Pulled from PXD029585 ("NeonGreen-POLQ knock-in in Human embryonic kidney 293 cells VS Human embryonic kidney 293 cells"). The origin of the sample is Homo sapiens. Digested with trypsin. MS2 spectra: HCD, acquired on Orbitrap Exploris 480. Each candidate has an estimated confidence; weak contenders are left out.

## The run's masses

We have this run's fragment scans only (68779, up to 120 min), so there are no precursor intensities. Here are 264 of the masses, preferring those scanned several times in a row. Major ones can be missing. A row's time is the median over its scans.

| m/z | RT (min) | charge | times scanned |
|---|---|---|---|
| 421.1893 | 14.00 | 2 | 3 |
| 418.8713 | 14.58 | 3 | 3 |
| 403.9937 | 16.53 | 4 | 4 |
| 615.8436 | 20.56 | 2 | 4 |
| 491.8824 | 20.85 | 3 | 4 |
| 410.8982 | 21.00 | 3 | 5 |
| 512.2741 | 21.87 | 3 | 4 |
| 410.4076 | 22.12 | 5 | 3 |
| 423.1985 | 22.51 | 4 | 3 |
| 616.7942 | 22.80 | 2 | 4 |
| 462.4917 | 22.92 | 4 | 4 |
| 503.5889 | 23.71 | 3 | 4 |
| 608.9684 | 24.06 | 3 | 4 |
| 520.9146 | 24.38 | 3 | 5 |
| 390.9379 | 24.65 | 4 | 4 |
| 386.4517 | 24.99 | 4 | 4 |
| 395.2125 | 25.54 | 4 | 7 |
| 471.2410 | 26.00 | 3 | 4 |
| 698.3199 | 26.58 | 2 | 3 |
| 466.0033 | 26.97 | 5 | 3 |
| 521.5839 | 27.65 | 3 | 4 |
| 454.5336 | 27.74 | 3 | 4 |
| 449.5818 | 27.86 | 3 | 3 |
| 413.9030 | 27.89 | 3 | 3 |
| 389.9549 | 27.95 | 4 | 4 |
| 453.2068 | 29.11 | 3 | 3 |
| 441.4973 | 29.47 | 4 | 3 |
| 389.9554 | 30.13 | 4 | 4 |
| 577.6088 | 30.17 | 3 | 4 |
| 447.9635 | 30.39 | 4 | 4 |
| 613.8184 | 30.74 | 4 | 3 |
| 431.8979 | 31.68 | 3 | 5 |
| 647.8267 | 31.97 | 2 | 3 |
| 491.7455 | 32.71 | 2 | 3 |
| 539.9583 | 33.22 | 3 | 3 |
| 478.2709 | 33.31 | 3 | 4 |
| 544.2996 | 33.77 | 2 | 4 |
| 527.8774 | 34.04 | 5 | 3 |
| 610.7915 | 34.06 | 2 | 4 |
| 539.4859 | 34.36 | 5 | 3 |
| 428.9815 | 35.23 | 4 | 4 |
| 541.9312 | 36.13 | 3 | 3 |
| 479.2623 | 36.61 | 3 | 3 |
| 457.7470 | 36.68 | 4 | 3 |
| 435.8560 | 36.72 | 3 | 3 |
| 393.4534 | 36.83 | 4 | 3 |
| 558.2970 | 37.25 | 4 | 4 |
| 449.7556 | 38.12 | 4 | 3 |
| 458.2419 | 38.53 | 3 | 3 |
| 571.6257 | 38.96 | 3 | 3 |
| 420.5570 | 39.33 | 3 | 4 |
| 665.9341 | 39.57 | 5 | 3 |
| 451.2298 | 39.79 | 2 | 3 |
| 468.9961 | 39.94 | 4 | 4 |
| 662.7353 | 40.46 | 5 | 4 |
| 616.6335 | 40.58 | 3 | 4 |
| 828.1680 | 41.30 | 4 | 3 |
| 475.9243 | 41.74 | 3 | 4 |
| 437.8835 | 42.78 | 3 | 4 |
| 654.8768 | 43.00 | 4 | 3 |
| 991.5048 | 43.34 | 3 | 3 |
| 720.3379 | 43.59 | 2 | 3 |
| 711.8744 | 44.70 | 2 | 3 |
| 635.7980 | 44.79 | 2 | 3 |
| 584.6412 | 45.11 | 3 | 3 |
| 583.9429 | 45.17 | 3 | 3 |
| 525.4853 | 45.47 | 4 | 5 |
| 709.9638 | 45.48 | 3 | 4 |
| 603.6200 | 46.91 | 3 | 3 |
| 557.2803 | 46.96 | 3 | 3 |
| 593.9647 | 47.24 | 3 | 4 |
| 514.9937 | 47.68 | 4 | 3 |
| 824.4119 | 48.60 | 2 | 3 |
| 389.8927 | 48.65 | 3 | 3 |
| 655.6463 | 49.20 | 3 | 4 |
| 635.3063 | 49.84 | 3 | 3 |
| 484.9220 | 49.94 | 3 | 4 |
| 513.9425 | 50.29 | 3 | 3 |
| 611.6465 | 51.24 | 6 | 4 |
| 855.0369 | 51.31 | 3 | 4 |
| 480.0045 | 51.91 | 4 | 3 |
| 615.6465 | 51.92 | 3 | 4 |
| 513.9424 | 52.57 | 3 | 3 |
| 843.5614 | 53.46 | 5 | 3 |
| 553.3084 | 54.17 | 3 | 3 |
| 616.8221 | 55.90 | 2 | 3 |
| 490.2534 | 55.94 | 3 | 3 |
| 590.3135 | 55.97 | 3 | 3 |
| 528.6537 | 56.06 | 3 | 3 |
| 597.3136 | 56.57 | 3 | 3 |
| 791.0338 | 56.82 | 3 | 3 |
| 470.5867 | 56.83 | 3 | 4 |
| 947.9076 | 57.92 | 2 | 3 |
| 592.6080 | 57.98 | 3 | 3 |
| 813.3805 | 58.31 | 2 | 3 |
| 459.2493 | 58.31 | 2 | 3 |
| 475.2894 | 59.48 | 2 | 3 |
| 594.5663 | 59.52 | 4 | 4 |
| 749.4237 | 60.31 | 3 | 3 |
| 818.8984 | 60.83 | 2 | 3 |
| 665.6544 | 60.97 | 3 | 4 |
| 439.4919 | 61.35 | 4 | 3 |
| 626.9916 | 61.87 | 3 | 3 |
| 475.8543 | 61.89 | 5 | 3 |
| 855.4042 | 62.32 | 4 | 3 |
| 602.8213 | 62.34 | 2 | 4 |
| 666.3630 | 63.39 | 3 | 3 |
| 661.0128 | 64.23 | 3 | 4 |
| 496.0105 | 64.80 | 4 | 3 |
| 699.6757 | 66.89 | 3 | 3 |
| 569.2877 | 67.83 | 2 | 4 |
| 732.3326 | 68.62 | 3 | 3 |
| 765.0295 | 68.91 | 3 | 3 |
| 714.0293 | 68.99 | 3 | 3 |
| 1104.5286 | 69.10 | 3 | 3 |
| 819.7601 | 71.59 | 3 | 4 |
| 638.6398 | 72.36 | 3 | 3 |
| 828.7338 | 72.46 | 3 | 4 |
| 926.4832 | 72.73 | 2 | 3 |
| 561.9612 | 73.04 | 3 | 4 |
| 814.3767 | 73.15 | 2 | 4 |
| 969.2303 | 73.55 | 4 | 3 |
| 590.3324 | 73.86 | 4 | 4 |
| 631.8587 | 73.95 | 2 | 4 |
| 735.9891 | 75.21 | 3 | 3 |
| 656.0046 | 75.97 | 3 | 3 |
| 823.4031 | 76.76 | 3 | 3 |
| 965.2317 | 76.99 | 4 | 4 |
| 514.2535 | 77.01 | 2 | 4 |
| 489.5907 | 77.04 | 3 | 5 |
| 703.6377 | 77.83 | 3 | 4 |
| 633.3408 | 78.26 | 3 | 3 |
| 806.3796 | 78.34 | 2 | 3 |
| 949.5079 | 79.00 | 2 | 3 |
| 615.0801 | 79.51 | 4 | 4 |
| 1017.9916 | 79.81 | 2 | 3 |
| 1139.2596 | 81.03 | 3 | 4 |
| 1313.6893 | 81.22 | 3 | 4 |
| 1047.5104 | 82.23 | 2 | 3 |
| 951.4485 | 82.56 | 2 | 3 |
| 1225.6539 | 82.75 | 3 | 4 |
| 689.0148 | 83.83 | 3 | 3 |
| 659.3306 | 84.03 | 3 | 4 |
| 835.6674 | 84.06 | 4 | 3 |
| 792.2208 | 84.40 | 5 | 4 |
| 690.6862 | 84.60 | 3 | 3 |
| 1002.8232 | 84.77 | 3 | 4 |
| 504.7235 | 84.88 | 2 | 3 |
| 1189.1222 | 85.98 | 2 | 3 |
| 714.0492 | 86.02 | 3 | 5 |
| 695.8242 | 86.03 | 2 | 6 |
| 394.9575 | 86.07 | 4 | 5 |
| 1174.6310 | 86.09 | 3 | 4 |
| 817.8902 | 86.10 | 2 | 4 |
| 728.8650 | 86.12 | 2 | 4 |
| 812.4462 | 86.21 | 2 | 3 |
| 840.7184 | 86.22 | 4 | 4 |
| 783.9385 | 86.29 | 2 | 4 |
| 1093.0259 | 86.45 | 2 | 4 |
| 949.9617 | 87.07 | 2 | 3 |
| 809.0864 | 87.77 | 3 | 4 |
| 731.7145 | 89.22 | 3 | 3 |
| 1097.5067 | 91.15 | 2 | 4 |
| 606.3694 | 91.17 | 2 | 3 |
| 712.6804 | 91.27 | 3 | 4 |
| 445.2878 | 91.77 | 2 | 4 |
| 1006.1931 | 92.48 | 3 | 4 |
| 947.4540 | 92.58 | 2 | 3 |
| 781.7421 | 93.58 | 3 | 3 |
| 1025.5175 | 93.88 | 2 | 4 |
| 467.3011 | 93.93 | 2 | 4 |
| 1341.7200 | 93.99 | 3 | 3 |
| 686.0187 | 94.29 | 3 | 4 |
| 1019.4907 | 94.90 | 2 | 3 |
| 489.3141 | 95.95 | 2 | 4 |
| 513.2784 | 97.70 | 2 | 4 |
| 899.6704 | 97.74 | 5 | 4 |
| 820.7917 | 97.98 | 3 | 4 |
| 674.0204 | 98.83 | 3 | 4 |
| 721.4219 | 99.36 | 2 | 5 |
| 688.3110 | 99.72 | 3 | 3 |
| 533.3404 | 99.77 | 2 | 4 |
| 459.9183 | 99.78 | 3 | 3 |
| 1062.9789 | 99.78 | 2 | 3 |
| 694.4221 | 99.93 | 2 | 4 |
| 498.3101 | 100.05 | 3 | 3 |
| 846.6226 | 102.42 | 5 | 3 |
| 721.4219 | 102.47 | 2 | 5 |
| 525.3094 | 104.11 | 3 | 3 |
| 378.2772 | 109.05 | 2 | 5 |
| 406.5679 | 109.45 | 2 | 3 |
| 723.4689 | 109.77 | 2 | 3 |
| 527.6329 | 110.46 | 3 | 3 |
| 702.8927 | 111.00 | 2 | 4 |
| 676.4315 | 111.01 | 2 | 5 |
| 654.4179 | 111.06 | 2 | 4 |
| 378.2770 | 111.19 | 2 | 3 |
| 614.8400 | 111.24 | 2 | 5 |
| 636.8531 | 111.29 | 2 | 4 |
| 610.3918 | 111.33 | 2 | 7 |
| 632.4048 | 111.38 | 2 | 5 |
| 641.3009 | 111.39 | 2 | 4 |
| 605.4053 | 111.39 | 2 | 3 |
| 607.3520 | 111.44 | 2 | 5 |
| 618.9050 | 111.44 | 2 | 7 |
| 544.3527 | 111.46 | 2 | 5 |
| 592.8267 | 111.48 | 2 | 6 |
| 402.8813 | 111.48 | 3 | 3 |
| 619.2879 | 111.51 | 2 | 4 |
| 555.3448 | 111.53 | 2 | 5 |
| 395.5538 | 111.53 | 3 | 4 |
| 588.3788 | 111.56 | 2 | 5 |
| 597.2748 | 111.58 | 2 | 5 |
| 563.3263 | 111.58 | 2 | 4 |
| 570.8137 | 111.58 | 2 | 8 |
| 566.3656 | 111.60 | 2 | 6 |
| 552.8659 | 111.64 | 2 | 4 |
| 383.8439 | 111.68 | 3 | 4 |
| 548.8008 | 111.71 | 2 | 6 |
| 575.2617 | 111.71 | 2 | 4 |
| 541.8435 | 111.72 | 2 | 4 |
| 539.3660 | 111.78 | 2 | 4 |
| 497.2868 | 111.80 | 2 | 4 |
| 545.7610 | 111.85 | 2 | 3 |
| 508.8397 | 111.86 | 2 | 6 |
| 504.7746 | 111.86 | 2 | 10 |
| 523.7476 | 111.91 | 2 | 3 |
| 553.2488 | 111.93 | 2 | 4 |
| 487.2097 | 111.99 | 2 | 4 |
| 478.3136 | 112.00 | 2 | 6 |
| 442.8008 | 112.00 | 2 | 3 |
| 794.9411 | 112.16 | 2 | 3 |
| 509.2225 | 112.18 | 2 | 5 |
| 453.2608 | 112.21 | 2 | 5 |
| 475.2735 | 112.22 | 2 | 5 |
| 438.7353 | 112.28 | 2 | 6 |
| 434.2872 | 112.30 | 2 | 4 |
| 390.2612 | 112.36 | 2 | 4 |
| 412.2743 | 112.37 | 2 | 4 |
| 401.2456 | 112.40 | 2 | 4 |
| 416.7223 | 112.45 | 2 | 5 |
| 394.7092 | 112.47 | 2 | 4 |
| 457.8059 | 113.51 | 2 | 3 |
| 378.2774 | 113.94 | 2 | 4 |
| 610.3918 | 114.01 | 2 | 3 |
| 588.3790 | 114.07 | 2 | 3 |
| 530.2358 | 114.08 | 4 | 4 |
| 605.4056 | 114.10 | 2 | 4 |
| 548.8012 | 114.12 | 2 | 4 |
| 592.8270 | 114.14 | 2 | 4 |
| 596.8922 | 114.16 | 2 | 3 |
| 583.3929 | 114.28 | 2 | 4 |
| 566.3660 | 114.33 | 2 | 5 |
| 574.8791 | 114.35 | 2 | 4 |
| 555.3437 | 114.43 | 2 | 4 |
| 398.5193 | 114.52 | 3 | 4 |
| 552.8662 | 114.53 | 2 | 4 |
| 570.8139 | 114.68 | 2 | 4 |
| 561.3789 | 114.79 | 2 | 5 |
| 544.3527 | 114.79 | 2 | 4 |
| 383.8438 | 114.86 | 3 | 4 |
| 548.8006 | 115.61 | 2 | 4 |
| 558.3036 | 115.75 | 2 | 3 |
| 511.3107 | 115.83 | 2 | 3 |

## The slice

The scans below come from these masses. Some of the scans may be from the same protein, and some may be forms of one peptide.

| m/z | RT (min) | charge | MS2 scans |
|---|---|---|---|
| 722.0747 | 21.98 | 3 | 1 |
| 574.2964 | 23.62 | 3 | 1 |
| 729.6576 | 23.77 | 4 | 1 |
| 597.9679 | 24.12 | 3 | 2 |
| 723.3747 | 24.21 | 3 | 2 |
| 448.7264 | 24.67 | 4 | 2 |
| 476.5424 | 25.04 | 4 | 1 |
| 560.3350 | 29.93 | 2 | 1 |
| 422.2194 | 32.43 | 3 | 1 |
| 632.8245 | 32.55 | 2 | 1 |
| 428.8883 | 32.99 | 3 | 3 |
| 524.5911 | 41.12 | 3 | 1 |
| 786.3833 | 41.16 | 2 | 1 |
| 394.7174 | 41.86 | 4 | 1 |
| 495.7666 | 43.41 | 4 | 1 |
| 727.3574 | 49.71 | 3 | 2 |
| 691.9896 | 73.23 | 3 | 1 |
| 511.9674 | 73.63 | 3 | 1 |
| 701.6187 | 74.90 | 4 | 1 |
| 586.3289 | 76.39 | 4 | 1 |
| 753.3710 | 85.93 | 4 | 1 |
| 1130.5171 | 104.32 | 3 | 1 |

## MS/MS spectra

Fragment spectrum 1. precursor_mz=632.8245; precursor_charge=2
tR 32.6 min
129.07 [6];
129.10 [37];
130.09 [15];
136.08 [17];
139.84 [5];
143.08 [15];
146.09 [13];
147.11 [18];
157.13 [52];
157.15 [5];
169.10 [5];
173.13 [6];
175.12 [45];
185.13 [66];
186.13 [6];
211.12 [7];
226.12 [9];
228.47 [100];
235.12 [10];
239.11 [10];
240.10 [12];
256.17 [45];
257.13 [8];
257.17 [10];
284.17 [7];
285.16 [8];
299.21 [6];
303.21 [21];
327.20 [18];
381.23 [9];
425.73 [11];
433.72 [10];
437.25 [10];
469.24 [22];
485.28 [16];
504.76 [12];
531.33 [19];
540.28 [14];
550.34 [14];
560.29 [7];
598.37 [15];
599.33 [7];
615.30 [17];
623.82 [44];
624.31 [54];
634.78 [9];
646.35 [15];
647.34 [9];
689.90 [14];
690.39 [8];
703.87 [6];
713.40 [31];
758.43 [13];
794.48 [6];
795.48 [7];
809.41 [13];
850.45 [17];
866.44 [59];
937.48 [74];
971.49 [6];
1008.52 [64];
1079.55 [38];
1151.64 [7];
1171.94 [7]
Leading candidate: QQASHYLYVR
P(correct): 99%
Next best: none in contention
Ion assignments: 136.08 [immonium Y] | 175.12 [y1] | 239.11 [b2-H2O] | 240.10 [b2-NH3] | 257.13 [b2] | 257.17 [y2-NH3] | 425.73 [y6^2] | 437.25 [y3] | 469.24 [y7^2] | 504.76 [y8^2] | 550.34 [y4] | 560.29 [y9-NH3^2] | 623.82 [parent-H2O^2] | 624.31 [parent-NH3^2] | 713.40 [y5] | 850.45 [y6] | 937.48 [y7] | 1008.52 [y8]
Probable co-eluting peptide: RTNIIPVIEDARHPHK/3 at m/z 632.69, with 147.11 [y1] | 284.17 [y2] | 381.23 [y3] | 485.28 [b4] | 598.37 [b5] | 794.48 [b7] | 1151.64 [b10]

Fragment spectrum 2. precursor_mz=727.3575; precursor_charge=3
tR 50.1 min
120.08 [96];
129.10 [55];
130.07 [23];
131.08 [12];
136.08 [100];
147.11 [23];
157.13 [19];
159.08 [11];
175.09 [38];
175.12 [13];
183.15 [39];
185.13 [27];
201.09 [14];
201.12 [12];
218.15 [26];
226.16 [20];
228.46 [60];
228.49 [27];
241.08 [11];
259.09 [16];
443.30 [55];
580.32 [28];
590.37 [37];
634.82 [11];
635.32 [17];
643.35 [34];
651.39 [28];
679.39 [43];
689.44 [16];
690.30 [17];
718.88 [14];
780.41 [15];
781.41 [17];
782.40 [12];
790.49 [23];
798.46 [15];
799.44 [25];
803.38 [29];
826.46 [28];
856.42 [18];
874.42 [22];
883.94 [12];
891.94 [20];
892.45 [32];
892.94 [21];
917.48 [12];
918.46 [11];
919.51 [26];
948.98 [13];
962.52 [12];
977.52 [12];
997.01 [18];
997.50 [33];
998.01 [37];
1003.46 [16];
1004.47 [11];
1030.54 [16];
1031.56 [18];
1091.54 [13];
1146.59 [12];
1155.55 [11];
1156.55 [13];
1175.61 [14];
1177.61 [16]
Leading candidate: SDKTEEIAEEEETVFPKAK
P(correct): 99%
Next best: none in contention
Ion assignments: 120.08 [immonium F] | 129.10 [y1-H2O] | 147.11 [y1] | 201.12 [y2-NH3] | 218.15 [y2] | 443.30 [y4] | 590.37 [y5] | 689.44 [y6] | 690.30 [b6] | 790.49 [y7] | 803.38 [b7] | 874.42 [b8] | 919.51 [y8] | 1003.46 [b9] | 1030.54 [y9-H2O] | 1031.56 [y9-NH3] | 1177.61 [y10]

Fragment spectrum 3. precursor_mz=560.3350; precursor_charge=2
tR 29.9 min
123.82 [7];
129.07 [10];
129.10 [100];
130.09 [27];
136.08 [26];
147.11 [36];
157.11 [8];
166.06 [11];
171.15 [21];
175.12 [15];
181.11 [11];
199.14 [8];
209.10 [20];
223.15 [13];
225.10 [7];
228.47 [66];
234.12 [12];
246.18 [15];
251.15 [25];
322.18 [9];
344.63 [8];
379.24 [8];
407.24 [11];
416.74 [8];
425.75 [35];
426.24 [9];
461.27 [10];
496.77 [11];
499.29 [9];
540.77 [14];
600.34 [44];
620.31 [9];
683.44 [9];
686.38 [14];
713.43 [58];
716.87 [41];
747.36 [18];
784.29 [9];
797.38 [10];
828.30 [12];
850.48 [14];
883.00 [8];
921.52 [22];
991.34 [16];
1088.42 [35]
Leading candidate: VVAHLTVQPR
P(correct): 99%
Next best: none in contention
Ion assignments: 171.15 [a2] | 175.12 [y1] | 199.14 [b2] | 322.18 [internal-AHL] | 379.24 [a4] | 407.24 [b4] | 416.74 [y7-H2O^2] | 425.75 [y7^2] | 461.27 [y8^2] | 499.29 [y4] | 600.34 [y5] | 713.43 [y6] | 850.48 [y7] | 921.52 [y8]

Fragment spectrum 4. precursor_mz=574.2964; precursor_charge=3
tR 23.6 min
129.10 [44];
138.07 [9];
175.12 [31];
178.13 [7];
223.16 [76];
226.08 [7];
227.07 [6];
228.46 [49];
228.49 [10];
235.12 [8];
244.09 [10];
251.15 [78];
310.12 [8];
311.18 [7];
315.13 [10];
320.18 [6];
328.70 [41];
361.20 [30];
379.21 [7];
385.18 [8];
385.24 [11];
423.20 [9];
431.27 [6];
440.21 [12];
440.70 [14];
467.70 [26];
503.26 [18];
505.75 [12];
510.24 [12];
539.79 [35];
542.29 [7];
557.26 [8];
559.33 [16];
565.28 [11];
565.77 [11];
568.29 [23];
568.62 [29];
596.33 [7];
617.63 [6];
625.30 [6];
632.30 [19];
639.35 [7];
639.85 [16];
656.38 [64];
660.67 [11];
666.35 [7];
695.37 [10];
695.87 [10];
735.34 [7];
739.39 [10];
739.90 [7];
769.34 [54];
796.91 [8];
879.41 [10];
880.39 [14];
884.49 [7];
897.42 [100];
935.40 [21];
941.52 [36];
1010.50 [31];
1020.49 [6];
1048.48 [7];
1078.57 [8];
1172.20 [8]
Leading candidate: QDAQSLHGDIPQKQR
P(correct): 99%
Next best: none in contention
Ion assignments: 175.12 [y1] | 226.08 [b2-H2O] | 227.07 [b2-NH3] | 244.09 [b2] | 310.12 [internal-HGD] | 315.13 [b3] | 320.18 [y5-NH3^2] | 328.70 [y5^2] | 385.24 [y6^2] | 431.27 [y3] | 467.70 [b9-H2O^2] | 539.79 [y9^2] | 559.33 [y4] | 568.29 [parent-H2O^3] | 568.62 [parent-NH3^3] | 596.33 [y10^2] | 625.30 [b6-H2O] | 639.35 [y5-NH3] | 639.85 [y11^2] | 656.38 [y5] | 695.37 [y12-NH3^2] | 695.87 [y12-NH3^2+i] | 739.39 [y13^2] | 796.91 [y14^2] | 884.49 [y7] | 935.40 [b9-NH3] | 941.52 [y8] | 1048.48 [b10-NH3] | 1078.57 [y9]

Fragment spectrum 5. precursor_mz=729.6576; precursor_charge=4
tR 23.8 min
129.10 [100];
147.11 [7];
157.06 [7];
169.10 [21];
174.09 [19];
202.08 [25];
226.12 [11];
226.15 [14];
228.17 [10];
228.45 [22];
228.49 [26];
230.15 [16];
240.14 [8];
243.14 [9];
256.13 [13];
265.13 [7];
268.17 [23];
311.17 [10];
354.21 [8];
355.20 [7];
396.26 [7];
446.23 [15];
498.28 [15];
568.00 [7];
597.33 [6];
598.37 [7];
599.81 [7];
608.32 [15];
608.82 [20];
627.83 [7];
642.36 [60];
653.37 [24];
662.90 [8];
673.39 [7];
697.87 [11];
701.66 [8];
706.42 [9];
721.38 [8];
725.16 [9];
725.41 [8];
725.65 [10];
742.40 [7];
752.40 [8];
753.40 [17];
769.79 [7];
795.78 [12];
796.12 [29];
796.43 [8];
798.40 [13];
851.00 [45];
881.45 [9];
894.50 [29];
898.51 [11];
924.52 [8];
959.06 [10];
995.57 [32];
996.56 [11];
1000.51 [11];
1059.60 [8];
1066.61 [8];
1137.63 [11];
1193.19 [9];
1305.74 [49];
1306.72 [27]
Leading candidate: NSSNKPAVTTKSPAVKPAAAPKQPVGGGQK
P(correct): 90%
Next best: none in contention
Ion assignments: 129.10 [y1-H2O] | 147.11 [y1] | 169.10 [internal-PA] | 174.09 [a2] | 202.08 [b2] | 226.12 [internal-QP] | 226.15 [internal-KP] | 228.17 [internal-VK] | 230.15 [internal-TK] | 240.14 [internal-PAA] | 256.13 [internal-SPA] | 268.17 [internal-PAV] | 311.17 [internal-PAAA] | 354.21 [internal-PKQ] | 355.20 [internal-SPAV] | 396.26 [internal-KPAV] | 446.23 [y5] | 498.28 [y10^2] | 599.81 [b12-NH3^2] | 608.32 [b12^2] | 642.36 [y7] | 653.37 [y14^2] | 725.16 [parent-H2O^4] | 725.41 [parent-NH3^4] | 725.65 [parent-NH3^4+i] | 753.40 [y8-NH3] | 795.78 [y25^3] | 796.12 [y25^3+i] | 798.40 [b8] | 851.00 [y18^2] | 881.45 [b9-H2O] | 894.50 [y19^2] | 898.51 [y9] | 995.57 [y10] | 1000.51 [b10] | 1059.60 [y22^2] | 1066.61 [y11] | 1137.63 [y12] | 1193.19 [y25^2] | 1305.74 [y14]

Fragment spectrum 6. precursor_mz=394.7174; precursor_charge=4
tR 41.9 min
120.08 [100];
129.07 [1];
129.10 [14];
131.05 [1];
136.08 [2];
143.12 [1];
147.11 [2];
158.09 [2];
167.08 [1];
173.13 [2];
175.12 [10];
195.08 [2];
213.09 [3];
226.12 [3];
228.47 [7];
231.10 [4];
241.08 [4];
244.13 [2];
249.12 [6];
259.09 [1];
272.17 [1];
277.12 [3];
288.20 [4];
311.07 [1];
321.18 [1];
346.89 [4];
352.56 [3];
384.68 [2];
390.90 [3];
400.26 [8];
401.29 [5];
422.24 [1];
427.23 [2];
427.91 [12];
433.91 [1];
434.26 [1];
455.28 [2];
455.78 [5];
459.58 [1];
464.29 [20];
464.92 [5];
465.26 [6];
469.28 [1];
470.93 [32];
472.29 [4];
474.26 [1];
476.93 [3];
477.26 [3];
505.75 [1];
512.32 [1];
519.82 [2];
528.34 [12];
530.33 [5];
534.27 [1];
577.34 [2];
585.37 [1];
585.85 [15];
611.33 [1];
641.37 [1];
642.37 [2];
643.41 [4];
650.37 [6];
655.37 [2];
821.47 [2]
Leading candidate: FEEDKQRIELLR
P(correct): 99%
Next best: none in contention
Ion assignments: 120.08 [immonium F] | 158.09 [y1-NH3] | 175.12 [y1] | 231.10 [internal-EE-CO] | 241.08 [internal-EE-H2O] | 244.13 [internal-DK] | 249.12 [a2] | 259.09 [internal-EE] | 277.12 [b2] | 288.20 [y2] | 352.56 [y8^3] | 390.90 [y9^3] | 400.26 [y6^2] | 401.29 [y3] | 433.91 [y10^3] | 455.28 [y7-H2O^2] | 455.78 [y7-NH3^2] | 464.29 [y7^2] | 476.93 [y11^3] | 477.26 [y11^3+i] | 512.32 [y4-H2O] | 519.82 [y8-NH3^2] | 528.34 [y8^2] | 530.33 [y4] | 577.34 [y9-NH3^2] | 585.85 [y9^2] | 641.37 [y10-H2O^2] | 643.41 [y5] | 650.37 [y10^2]

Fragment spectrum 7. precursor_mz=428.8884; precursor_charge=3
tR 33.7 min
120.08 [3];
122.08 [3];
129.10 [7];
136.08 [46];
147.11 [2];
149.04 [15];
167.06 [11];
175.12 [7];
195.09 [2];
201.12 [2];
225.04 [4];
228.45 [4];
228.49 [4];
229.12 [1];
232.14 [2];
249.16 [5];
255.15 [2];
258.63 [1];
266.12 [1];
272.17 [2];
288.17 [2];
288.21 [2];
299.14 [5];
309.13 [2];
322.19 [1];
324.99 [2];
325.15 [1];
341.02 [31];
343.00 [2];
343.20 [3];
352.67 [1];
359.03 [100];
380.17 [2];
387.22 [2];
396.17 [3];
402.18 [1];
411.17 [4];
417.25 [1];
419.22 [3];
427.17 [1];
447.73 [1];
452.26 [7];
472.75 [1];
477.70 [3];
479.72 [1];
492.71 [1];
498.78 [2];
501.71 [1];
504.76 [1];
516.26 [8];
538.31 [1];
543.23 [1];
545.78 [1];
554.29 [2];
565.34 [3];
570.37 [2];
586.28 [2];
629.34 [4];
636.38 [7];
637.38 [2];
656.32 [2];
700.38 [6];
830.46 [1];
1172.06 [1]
Leading candidate: LYNGHALPM(+15.99)PR
P(correct): 99%
Next best: none in contention
Ion assignments: 136.08 [immonium Y] | 175.12 [y1] | 249.16 [a2] | 255.15 [y2-NH3] | 258.63 [y4^2] | 266.12 [internal-GHA] | 272.17 [y2] | 309.13 [internal-NGH] | 322.19 [internal-HAL] | 380.17 [internal-NGHA] | 387.22 [y7-CH4SO^2] | 402.18 [y3-NH3] | 419.22 [y7^2] | 447.73 [y8^2] | 452.26 [y4-CH4SO] | 472.75 [y9-CH4SO^2] | 504.76 [y9^2] | 516.26 [y4] | 554.29 [y10-CH4SO^2] | 565.34 [y5-CH4SO] | 586.28 [y10^2] | 629.34 [y5] | 636.38 [y6-CH4SO] | 656.32 [b6] | 700.38 [y6] | 830.46 [y8-CH4SO]

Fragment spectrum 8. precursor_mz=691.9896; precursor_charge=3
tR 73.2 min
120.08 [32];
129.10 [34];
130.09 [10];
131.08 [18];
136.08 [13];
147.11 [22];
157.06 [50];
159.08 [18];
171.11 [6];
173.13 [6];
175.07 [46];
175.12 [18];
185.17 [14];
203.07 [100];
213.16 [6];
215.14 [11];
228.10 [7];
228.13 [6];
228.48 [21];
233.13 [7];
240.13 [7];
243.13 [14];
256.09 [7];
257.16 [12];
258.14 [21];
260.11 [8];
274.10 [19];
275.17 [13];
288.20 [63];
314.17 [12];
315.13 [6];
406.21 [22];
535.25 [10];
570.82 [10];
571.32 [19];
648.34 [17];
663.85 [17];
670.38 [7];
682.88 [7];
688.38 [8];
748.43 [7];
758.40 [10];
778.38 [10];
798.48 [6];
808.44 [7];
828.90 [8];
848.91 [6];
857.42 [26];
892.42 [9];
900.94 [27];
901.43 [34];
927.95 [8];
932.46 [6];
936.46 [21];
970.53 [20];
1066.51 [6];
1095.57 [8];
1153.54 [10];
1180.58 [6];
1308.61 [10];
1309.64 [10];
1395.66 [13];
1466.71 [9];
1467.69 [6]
Leading candidate: SDASGTNDFREFVLEMQK
P(correct): 99%
Next best: none in contention
Ion assignments: 120.08 [immonium F] | 129.10 [y1-H2O] | 130.09 [y1-NH3] | 131.08 [internal-AS-CO] | 147.11 [y1] | 159.08 [internal-AS] | 175.07 [a2] | 185.17 [internal-VL-CO] | 203.07 [b2] | 213.16 [internal-VL] | 215.14 [internal-LE-CO] | 243.13 [internal-LE] | 256.09 [b3-H2O] | 257.16 [y2-H2O] | 258.14 [y2-NH3] | 260.11 [internal-MQ] | 274.10 [b3] | 275.17 [y2] | 406.21 [y3] | 648.34 [y5] | 663.85 [y10^2] | 778.38 [y12^2] | 828.90 [y13^2] | 848.91 [y14-NH3^2] | 857.42 [y14^2] | 892.42 [y15-NH3^2] | 900.94 [y15^2] | 901.43 [y15^2+i] | 927.95 [y16-NH3^2] | 936.46 [y16^2]

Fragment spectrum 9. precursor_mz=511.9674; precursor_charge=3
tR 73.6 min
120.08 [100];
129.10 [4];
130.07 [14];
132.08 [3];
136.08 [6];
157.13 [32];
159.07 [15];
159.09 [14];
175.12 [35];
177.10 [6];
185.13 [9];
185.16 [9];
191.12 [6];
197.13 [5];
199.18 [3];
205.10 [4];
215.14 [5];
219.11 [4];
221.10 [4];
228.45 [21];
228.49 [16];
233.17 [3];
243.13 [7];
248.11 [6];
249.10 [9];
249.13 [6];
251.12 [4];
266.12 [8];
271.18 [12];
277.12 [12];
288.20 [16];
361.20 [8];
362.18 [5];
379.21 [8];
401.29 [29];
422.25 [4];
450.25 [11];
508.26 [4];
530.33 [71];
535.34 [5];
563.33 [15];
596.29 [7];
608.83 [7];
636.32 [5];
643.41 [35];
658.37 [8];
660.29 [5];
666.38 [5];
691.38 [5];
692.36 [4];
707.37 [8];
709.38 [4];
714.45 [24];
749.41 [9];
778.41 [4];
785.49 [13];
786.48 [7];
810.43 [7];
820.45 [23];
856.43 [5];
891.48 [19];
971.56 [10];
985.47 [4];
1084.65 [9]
Leading candidate: AIQHLWAAIEIIR
P(correct): 99%
Next best: none in contention
Ion assignments: 157.13 [a2] | 159.09 [immonium W] | 175.12 [y1] | 185.13 [b2] | 215.14 [internal-IE-CO] | 243.13 [internal-IE] | 266.12 [internal-QH] | 271.18 [y2-NH3] | 288.20 [y2] | 379.21 [internal-IQH] | 401.29 [y3] | 422.25 [a4] | 450.25 [b4] | 530.33 [y4] | 535.34 [a5] | 563.33 [b5] | 643.41 [y5] | 666.38 [y11-H2O^2] | 714.45 [y6] | 749.41 [b6] | 785.49 [y7] | 820.45 [b7] | 891.48 [b8] | 971.56 [y8] | 1084.65 [y9]

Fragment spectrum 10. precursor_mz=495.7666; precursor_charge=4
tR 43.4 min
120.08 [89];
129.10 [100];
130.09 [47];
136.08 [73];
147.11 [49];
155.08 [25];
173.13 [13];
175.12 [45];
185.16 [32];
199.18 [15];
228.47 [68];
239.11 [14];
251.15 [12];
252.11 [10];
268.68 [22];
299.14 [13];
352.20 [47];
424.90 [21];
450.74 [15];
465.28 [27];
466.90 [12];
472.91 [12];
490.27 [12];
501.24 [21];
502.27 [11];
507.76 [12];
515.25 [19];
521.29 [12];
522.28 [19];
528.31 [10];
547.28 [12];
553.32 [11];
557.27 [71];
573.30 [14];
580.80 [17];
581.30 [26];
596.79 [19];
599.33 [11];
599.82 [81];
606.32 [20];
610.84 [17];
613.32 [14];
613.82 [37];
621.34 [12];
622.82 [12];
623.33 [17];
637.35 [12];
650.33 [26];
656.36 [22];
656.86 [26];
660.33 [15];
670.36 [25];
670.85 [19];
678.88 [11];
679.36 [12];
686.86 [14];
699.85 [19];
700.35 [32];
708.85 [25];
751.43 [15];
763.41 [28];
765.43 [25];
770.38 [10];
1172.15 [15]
Leading candidate: ITHLVPGTFNHLESMKR
P(correct): 99%
Next best: none in contention
Ion assignments: 120.08 [immonium F] | 175.12 [y1] | 352.20 [b3] | 450.74 [y7^2] | 465.28 [b4] | 472.91 [y12^3] | 507.76 [y8^2] | 521.29 [y4] | 581.30 [y9^2] | 650.33 [y5] | 656.86 [b12-H2O^2] | 660.33 [y11^2] | 699.85 [y12-H2O^2] | 700.35 [y12-NH3^2] | 708.85 [y12^2] | 763.41 [y6]

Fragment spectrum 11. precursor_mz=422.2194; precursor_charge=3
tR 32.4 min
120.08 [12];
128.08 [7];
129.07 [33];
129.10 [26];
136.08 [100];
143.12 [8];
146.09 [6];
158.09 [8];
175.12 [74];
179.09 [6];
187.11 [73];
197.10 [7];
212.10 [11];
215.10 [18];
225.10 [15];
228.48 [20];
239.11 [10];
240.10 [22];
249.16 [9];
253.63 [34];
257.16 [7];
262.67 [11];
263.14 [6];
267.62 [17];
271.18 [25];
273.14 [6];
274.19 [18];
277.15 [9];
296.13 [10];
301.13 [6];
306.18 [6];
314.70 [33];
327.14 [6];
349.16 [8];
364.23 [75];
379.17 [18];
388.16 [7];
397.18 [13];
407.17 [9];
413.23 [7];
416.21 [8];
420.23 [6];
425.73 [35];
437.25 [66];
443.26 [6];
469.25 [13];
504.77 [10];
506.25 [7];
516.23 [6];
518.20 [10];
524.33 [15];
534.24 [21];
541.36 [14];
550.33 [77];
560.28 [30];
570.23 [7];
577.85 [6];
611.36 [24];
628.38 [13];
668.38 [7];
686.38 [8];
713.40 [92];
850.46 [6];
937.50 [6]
Same neutral mass as scan 1, at another charge and at about the same time. Recurring here: scan 1's y1, y3, y4, y5, y6, y6^2, y7^2 and y8^2.
Leading candidate: QQASHYLYVR
P(correct): 99%
Next best: none in contention
Ion assignments: 136.08 [immonium Y] | 158.09 [y1-NH3] | 175.12 [y1] | 197.10 [internal-SH-CO] | 225.10 [internal-SH] | 239.11 [b2-H2O] | 240.10 [b2-NH3] | 249.16 [internal-YL-CO] | 257.16 [y2-NH3] | 263.14 [internal-YV] | 267.62 [b5-H2O^2] | 273.14 [internal-HY-CO] | 274.19 [y2] | 277.15 [internal-YL] | 296.13 [internal-ASH] | 301.13 [internal-HY] | 349.16 [b6-H2O^2] | 388.16 [internal-SHY] | 397.18 [b4-H2O] | 416.21 [parent-H2O^3] | 420.23 [y3-NH3] | 425.73 [y6^2] | 437.25 [y3] | 469.25 [y7^2] | 504.77 [y8^2] | 534.24 [b5-H2O] | 550.33 [y4] | 560.28 [y9-NH3^2] | 713.40 [y5] | 850.46 [y6]

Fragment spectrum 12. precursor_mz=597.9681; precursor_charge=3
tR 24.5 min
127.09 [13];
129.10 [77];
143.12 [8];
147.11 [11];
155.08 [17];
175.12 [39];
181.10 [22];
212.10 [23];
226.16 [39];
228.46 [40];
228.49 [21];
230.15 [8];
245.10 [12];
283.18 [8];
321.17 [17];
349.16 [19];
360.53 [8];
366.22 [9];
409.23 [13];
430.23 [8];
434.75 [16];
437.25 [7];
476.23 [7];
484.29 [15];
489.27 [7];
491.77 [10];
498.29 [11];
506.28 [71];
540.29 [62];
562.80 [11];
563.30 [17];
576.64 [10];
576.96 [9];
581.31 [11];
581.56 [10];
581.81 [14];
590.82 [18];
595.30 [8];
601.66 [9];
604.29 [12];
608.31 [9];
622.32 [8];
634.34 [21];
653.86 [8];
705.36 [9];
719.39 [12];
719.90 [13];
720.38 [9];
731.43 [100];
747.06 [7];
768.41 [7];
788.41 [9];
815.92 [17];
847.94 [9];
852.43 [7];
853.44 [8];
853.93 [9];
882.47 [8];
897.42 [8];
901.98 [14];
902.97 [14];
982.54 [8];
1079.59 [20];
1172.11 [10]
Leading candidate: PGKLRSDAGLESDTAM(+15.99)K
P(correct): 90%
Next best: none in contention
Ion assignments: 127.09 [a2] | 129.10 [y1-H2O] | 147.11 [y1] | 155.08 [b2] | 230.15 [y2-CH4SO] | 283.18 [b3] | 498.29 [b10^2] | 562.80 [b11^2] | 576.64 [parent-CH4SO^3] | 604.29 [y6-CH4SO] | 705.36 [b14-H2O^2] | 882.47 [b9]
Probable co-eluting peptide: M(+15.99)PGGPKPGGGPGLSTPGGHPKPPHR/4 at m/z 597.31, with 175.12 [y1] | 245.10 [b2] | 409.23 [y3] | 506.28 [y4] | 731.43 [y6] | 1079.59 [y10]

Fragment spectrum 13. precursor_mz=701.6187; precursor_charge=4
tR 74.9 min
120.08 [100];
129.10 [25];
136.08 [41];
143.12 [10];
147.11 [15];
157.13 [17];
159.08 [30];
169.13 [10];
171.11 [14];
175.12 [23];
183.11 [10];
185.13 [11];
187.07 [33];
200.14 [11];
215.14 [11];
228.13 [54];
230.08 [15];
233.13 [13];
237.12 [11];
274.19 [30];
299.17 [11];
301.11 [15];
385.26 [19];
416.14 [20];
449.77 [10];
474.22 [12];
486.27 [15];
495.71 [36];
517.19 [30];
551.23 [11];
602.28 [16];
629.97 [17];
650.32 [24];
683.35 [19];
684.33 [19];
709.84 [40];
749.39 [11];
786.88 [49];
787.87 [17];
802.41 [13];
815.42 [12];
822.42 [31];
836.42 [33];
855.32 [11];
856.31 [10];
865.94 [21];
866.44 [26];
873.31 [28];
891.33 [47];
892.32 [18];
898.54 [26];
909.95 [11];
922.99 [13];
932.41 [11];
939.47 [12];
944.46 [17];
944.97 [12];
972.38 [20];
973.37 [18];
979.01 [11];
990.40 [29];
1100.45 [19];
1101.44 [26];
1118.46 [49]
Leading candidate: LRDGDRLWYENPGVFSPAQLTQIK
P(correct): 90%
Next best: none in contention
Ion assignments: 120.08 [immonium F] | 129.10 [y1-H2O] | 136.08 [immonium Y] | 147.11 [y1] | 449.77 [y8^2] | 709.84 [b11^2] | 786.88 [b13^2] | 836.42 [b14^2] | 898.54 [y8] | 909.95 [b15^2] | 944.46 [b16-H2O^2]

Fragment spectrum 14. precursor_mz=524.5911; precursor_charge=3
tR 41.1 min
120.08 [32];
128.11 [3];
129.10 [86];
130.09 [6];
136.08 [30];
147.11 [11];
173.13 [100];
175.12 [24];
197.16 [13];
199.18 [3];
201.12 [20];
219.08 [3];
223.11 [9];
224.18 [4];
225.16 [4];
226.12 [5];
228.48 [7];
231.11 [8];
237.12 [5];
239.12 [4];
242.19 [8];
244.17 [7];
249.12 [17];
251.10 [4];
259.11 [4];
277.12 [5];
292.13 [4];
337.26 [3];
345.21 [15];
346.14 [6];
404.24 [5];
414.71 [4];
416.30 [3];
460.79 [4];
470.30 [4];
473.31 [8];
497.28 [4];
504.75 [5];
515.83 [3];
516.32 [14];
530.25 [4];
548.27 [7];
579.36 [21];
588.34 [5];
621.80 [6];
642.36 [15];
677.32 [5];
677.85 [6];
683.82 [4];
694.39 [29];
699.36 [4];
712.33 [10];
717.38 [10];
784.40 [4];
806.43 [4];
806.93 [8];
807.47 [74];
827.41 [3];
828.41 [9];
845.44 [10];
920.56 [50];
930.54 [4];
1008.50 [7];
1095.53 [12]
Leading candidate: SLEFSYQEDKPTK
P(correct): 99%
Next best: none in contention
Ion assignments: 120.08 [immonium F] | 129.10 [y1-H2O] | 130.09 [y1-NH3] | 136.08 [immonium Y] | 147.11 [y1] | 173.13 [a2] | 201.12 [b2] | 345.21 [y3] | 414.71 [y7-NH3^2] | 473.31 [y4] | 504.75 [y8^2] | 548.27 [y9^2] | 588.34 [y5] | 621.80 [y10^2] | 677.32 [y11-H2O^2] | 699.36 [y6-H2O] | 717.38 [y6] | 828.41 [y7-NH3] | 845.44 [y7] | 1008.50 [y8] | 1095.53 [y9]

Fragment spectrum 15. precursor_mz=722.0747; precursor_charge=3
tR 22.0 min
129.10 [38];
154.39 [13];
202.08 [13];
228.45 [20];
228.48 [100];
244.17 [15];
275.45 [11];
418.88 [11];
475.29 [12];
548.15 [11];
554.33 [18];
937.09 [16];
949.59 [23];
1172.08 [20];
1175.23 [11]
Against scan 5, this peptide measures about 751.40 Da lighter. Recurring here: that scan's b2. Moved by the same mass, divided by the ion's charge: scan 5's y10 to 244.17 (y2 here), y14 to 554.33 (y6 here), y18^2 to 475.29 (y10^2 here).
Leading candidate: NSSNKPAVTTKSPAVKPAAAPK
P(correct): 60%
Next best: other, probability 40%
Ion assignments: 129.10 [y1-H2O] | 202.08 [b2] | 244.17 [y2] | 475.29 [y10^2] | 554.33 [y6] | 949.59 [y10]

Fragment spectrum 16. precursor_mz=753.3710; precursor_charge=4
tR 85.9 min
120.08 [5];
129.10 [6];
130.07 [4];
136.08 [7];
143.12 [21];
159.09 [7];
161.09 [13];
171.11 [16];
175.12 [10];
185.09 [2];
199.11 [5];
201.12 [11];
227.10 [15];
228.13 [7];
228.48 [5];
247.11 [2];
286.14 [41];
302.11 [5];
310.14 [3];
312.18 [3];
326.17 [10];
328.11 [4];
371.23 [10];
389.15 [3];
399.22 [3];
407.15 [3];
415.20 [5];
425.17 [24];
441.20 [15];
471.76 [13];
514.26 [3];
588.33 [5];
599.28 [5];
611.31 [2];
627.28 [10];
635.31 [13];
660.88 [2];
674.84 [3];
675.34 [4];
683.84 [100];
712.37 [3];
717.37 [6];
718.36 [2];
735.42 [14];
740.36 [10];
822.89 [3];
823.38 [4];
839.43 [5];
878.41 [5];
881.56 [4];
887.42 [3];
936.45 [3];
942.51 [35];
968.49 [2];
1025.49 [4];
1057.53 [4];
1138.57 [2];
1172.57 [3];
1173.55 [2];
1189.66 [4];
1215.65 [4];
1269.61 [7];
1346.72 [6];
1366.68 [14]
Leading candidate: GLDIPEVDWIVQYDPPDDPKEYIHR via the M+1 peak
P(correct): 90%
Next best: none in contention
Ion assignments: 136.08 [immonium Y] | 143.12 [a2] | 159.09 [immonium W] | 171.11 [b2] | 175.12 [y1] | 199.11 [internal-PE-CO] | 227.10 [internal-PE] | 228.13 [internal-VQ] | 286.14 [b3] | 302.11 [internal-DW] | 310.14 [internal-DPP] | 312.18 [y2] | 326.17 [internal-DIP] | 328.11 [internal-PDD] | 371.23 [a4] | 399.22 [b4] | 407.15 [internal-QYD] | 415.20 [internal-DWI] | 425.17 [internal-DPPD] | 441.20 [internal-PEVD] | 471.76 [y7^2] | 514.26 [internal-VDWI] | 588.33 [y4] | 627.28 [internal-PEVDW] | 635.31 [y10^2] | 674.84 [y11-H2O^2] | 675.34 [y11-H2O^2+i] | 683.84 [y11^2] | 717.37 [y5] | 740.36 [internal-PEVDWI] | 822.89 [y13^2] | 878.41 [y14-NH3^2] | 936.45 [y15^2] | 942.51 [y7] | 1025.49 [b9] | 1057.53 [y8] | 1138.57 [b10] | 1172.57 [y9] | 1269.61 [y10] | 1366.68 [y11]

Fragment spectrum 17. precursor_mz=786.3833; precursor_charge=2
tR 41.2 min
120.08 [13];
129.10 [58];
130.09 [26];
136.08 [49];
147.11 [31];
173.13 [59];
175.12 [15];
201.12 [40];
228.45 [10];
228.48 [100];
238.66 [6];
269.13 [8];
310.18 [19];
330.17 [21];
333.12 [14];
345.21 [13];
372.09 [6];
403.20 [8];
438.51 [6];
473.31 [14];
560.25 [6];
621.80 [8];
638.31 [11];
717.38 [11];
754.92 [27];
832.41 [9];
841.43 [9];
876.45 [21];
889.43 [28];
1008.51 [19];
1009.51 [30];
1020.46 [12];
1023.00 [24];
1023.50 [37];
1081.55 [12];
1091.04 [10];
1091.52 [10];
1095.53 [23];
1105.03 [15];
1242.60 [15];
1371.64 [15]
The same neutral mass as scan 14, at another charge and at about the same time. The peaks in common include that scan's b2, y1, y3, y4, y6 and y9.
Leading candidate: SLEFSYQEDKPTK
P(correct): 99%
Next best: none in contention
Ion assignments: 120.08 [immonium F] | 129.10 [y1-H2O] | 130.09 [y1-NH3] | 136.08 [immonium Y] | 147.11 [y1] | 173.13 [a2] | 201.12 [b2] | 330.17 [b3] | 345.21 [y3] | 473.31 [y4] | 717.38 [y6] | 1095.53 [y9] | 1242.60 [y10] | 1371.64 [y11]

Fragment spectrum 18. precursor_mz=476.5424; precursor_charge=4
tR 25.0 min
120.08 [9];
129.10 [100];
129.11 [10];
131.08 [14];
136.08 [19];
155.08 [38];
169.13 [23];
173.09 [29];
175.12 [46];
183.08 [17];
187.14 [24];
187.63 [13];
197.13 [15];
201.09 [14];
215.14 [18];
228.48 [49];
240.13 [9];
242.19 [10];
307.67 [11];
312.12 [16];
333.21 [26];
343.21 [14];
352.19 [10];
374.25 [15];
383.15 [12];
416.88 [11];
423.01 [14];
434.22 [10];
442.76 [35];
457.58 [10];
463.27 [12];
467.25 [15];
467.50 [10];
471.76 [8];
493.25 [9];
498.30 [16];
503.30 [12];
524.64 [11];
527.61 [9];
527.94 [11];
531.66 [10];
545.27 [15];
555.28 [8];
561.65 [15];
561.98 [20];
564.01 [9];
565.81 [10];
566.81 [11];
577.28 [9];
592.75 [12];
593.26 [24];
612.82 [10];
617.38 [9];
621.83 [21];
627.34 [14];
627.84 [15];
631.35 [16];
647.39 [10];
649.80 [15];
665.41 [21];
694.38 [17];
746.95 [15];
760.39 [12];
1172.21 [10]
Leading candidate: ITPVTVKAQTKAPPKPAR
P(correct): 90%
Next best: none in contention
Ion assignments: 129.11 [immonium R] | 175.12 [y1] | 187.14 [a2] | 197.13 [b2-H2O] | 215.14 [b2] | 333.21 [y6^2] | 343.21 [y3] | 423.01 [y16^4] | 498.30 [y14^3] | 665.41 [y6] | 746.95 [y14^2]

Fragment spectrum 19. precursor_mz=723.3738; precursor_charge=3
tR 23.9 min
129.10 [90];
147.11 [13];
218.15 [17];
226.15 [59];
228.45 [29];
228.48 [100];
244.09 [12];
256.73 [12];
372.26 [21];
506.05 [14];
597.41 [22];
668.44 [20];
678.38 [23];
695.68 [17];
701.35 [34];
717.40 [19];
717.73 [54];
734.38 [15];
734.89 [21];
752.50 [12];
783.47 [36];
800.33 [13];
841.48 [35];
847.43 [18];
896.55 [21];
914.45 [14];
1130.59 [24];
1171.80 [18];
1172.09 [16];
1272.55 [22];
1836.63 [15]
Leading candidate: VTKNEEPSEEEIDAPKPKK
P(correct): 90%
Next best: none in contention
Ion assignments: 129.10 [y1-H2O] | 147.11 [y1] | 372.26 [y3] | 597.41 [y5] | 668.44 [y6] | 701.35 [b6] | 734.38 [y13^2] | 783.47 [y7] | 896.55 [y8] | 1272.55 [b11]

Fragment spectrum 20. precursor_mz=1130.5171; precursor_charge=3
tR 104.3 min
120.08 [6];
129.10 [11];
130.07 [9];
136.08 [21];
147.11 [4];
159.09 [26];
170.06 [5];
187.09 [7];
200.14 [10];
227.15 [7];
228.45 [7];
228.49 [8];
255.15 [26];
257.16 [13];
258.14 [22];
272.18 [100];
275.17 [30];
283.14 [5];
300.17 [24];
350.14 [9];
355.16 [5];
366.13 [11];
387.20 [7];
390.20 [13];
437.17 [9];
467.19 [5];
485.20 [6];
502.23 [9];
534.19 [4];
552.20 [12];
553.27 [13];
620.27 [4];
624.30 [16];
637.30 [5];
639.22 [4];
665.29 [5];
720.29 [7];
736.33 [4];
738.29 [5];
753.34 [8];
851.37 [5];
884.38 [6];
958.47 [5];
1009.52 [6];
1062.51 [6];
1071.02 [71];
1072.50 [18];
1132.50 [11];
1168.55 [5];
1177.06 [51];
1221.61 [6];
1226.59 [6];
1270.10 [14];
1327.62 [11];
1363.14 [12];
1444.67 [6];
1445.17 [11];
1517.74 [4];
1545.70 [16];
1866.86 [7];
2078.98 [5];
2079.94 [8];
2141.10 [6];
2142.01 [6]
Leading candidate: WISDYADSVPDPEALRVEVDTFMEAYDQK
P(correct): 99%
Next best: none in contention
Ion assignments: 120.08 [immonium F] | 129.10 [y1-H2O] | 136.08 [immonium Y] | 147.11 [y1] | 159.09 [immonium W] | 187.09 [y3-NH3^2] | 257.16 [y2-H2O] | 258.14 [y2-NH3] | 272.18 [a2] | 275.17 [y2] | 300.17 [b2] | 350.14 [internal-DYA] | 366.13 [internal-SDY] | 387.20 [b3] | 390.20 [y3] | 437.17 [internal-SDYA] | 502.23 [b4] | 624.30 [y5] | 637.30 [a5] | 665.29 [b5] | 736.33 [b6] | 753.34 [y6] | 851.37 [b7] | 884.38 [y7] | 1062.51 [y18-NH3^2] | 1071.02 [y18^2] | 1132.50 [y9] | 1168.55 [y20-NH3^2] | 1177.06 [y20^2] | 1226.59 [y21^2] | 1270.10 [y22^2] | 1327.62 [y23^2] | 1363.14 [y24^2] | 1444.67 [y25^2] | 1445.17 [y25^2+i] | 1545.70 [y27^2]

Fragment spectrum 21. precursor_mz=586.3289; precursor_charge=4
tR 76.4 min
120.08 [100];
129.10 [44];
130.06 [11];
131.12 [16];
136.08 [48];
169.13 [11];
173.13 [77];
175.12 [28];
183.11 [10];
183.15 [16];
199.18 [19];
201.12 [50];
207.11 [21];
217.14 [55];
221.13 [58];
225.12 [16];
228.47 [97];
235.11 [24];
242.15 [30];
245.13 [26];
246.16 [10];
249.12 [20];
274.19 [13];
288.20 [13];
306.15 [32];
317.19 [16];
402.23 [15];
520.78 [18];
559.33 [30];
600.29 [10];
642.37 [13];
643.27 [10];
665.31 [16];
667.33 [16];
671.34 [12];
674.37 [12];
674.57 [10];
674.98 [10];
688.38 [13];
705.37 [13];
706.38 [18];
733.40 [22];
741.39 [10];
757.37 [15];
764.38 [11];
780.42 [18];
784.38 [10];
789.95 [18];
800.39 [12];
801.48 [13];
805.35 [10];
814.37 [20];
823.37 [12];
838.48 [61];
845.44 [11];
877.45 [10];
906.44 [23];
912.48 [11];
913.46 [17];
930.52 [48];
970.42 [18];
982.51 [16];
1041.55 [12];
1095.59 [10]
Leading candidate: TFSFAIPLIEKLHGELQDRK
P(correct): 90%
Next best: none in contention
Ion assignments: 120.08 [immonium F] | 129.10 [y1-H2O] | 221.13 [a2] | 249.12 [b2] | 306.15 [internal-SFA] | 559.33 [y14^3] | 733.40 [y12^2] | 764.38 [b7] | 789.95 [y13^2] | 838.48 [y14^2] | 845.44 [y7] | 982.51 [y8] | 1095.59 [y9]

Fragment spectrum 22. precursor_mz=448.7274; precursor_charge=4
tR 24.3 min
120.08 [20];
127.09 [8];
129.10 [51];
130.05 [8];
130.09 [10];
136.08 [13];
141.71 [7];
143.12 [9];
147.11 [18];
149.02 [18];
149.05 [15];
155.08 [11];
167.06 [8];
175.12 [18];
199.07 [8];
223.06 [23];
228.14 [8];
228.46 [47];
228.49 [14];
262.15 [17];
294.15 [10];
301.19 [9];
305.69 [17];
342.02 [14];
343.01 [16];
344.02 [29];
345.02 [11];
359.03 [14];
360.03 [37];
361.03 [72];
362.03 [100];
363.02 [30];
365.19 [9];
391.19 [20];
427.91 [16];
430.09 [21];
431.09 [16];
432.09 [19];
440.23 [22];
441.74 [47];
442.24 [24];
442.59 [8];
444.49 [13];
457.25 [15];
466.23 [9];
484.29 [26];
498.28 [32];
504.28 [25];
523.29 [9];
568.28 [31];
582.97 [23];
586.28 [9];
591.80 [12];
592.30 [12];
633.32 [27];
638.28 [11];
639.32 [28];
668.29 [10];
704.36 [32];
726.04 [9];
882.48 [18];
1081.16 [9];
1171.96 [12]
The same neutral mass as scan 12, at another charge and at about the same time. The peaks in common include that scan's b2, b9, b10^2 and y1.
Leading candidate: PGKLRSDAGLESDTAM(+15.99)K
P(correct): 90%
Next best: none in contention
Ion assignments: 127.09 [a2] | 129.10 [y1-H2O] | 130.09 [y1-NH3] | 147.11 [y1] | 155.08 [b2] | 294.15 [y2] | 301.19 [y3-CH4SO] | 365.19 [y3] | 441.74 [b9^2] | 466.23 [y4] | 498.28 [b10^2] | 668.29 [y6] | 882.48 [b9]

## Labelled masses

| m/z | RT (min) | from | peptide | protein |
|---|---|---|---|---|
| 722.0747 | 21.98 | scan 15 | NSSNKPAVTTKSPAVKPAAAPK (uncertain) | NOLC1, if the peptide is right |
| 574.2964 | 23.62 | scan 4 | QDAQSLHGDIPQKQR | DDX21 |
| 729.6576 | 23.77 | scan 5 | NSSNKPAVTTKSPAVKPAAAPKQPVGGGQK | NOLC1 |
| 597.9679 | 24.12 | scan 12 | PGKLRSDAGLESDTAM(+15.99)K | DDX21 |
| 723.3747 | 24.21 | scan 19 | VTKNEEPSEEEIDAPKPKK | DDX21 |
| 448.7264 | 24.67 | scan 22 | PGKLRSDAGLESDTAM(+15.99)K | DDX21 |
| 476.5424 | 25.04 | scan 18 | ITPVTVKAQTKAPPKPAR | NOLC1 |
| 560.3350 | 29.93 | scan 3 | VVAHLTVQPR | PXDN |
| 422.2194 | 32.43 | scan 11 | QQASHYLYVR | RRP7A |
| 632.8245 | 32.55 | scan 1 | QQASHYLYVR | RRP7A |
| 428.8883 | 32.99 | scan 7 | LYNGHALPM(+15.99)PR | PXDN |
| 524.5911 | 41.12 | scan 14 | SLEFSYQEDKPTK | PXDN |
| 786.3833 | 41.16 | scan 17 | SLEFSYQEDKPTK | PXDN |
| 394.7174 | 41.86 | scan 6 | FEEDKQRIELLR | RRP7A (or a close relative) |
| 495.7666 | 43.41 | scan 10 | ITHLVPGTFNHLESMKR | PXDN |
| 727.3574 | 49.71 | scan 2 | SDKTEEIAEEEETVFPKAK | DDX21 |
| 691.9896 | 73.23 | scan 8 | SDASGTNDFREFVLEMQK | PXDN |
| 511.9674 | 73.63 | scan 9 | AIQHLWAAIEIIR | ZMYND11 |
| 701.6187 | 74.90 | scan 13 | LRDGDRLWYENPGVFSPAQLTQIK | PXDN |
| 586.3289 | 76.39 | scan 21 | TFSFAIPLIEKLHGELQDRK | DDX21 |
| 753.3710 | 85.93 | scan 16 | GLDIPEVDWIVQYDPPDDPKEYIHR via the M+1 peak | DDX18 |
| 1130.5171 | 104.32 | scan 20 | WISDYADSVPDPEALRVEVDTFMEAYDQK | RRP7A |

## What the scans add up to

- Scans 1, 6, 11 and 20: 3 peptides of Ribosomal RNA-processing protein 7 homolog A (RRP7A, Q9Y3A4). These scans cover residues 34-43, 155-183 and 261-272 of its 280 residues. 1 of the peptides could also come from a close relative.
- Scans 2, 4, 12, 19, 21 and 22: 5 peptides of Nucleolar RNA helicase 2 (DDX21, Q9NR30). These scans cover residues 2-18, 38-56, 114-132, 237-256 and 462-476 of its 783 residues.
- Scans 3, 7, 8, 10, 13, 14 and 17: 6 peptides of Peroxidasin homolog (PXDN, Q92626). These scans cover residues 170-186, 513-522, 786-796, 1243-1266, 1337-1349 and 1377-1394 of its 1479 residues.
- Scans 5 and 18: 2 peptides of Nucleolar and coiled-body phosphoprotein 1 (NOLC1, Q14978). These scans cover residues 187-204 and 386-415 of its 699 residues. Scan 15 may belong here too.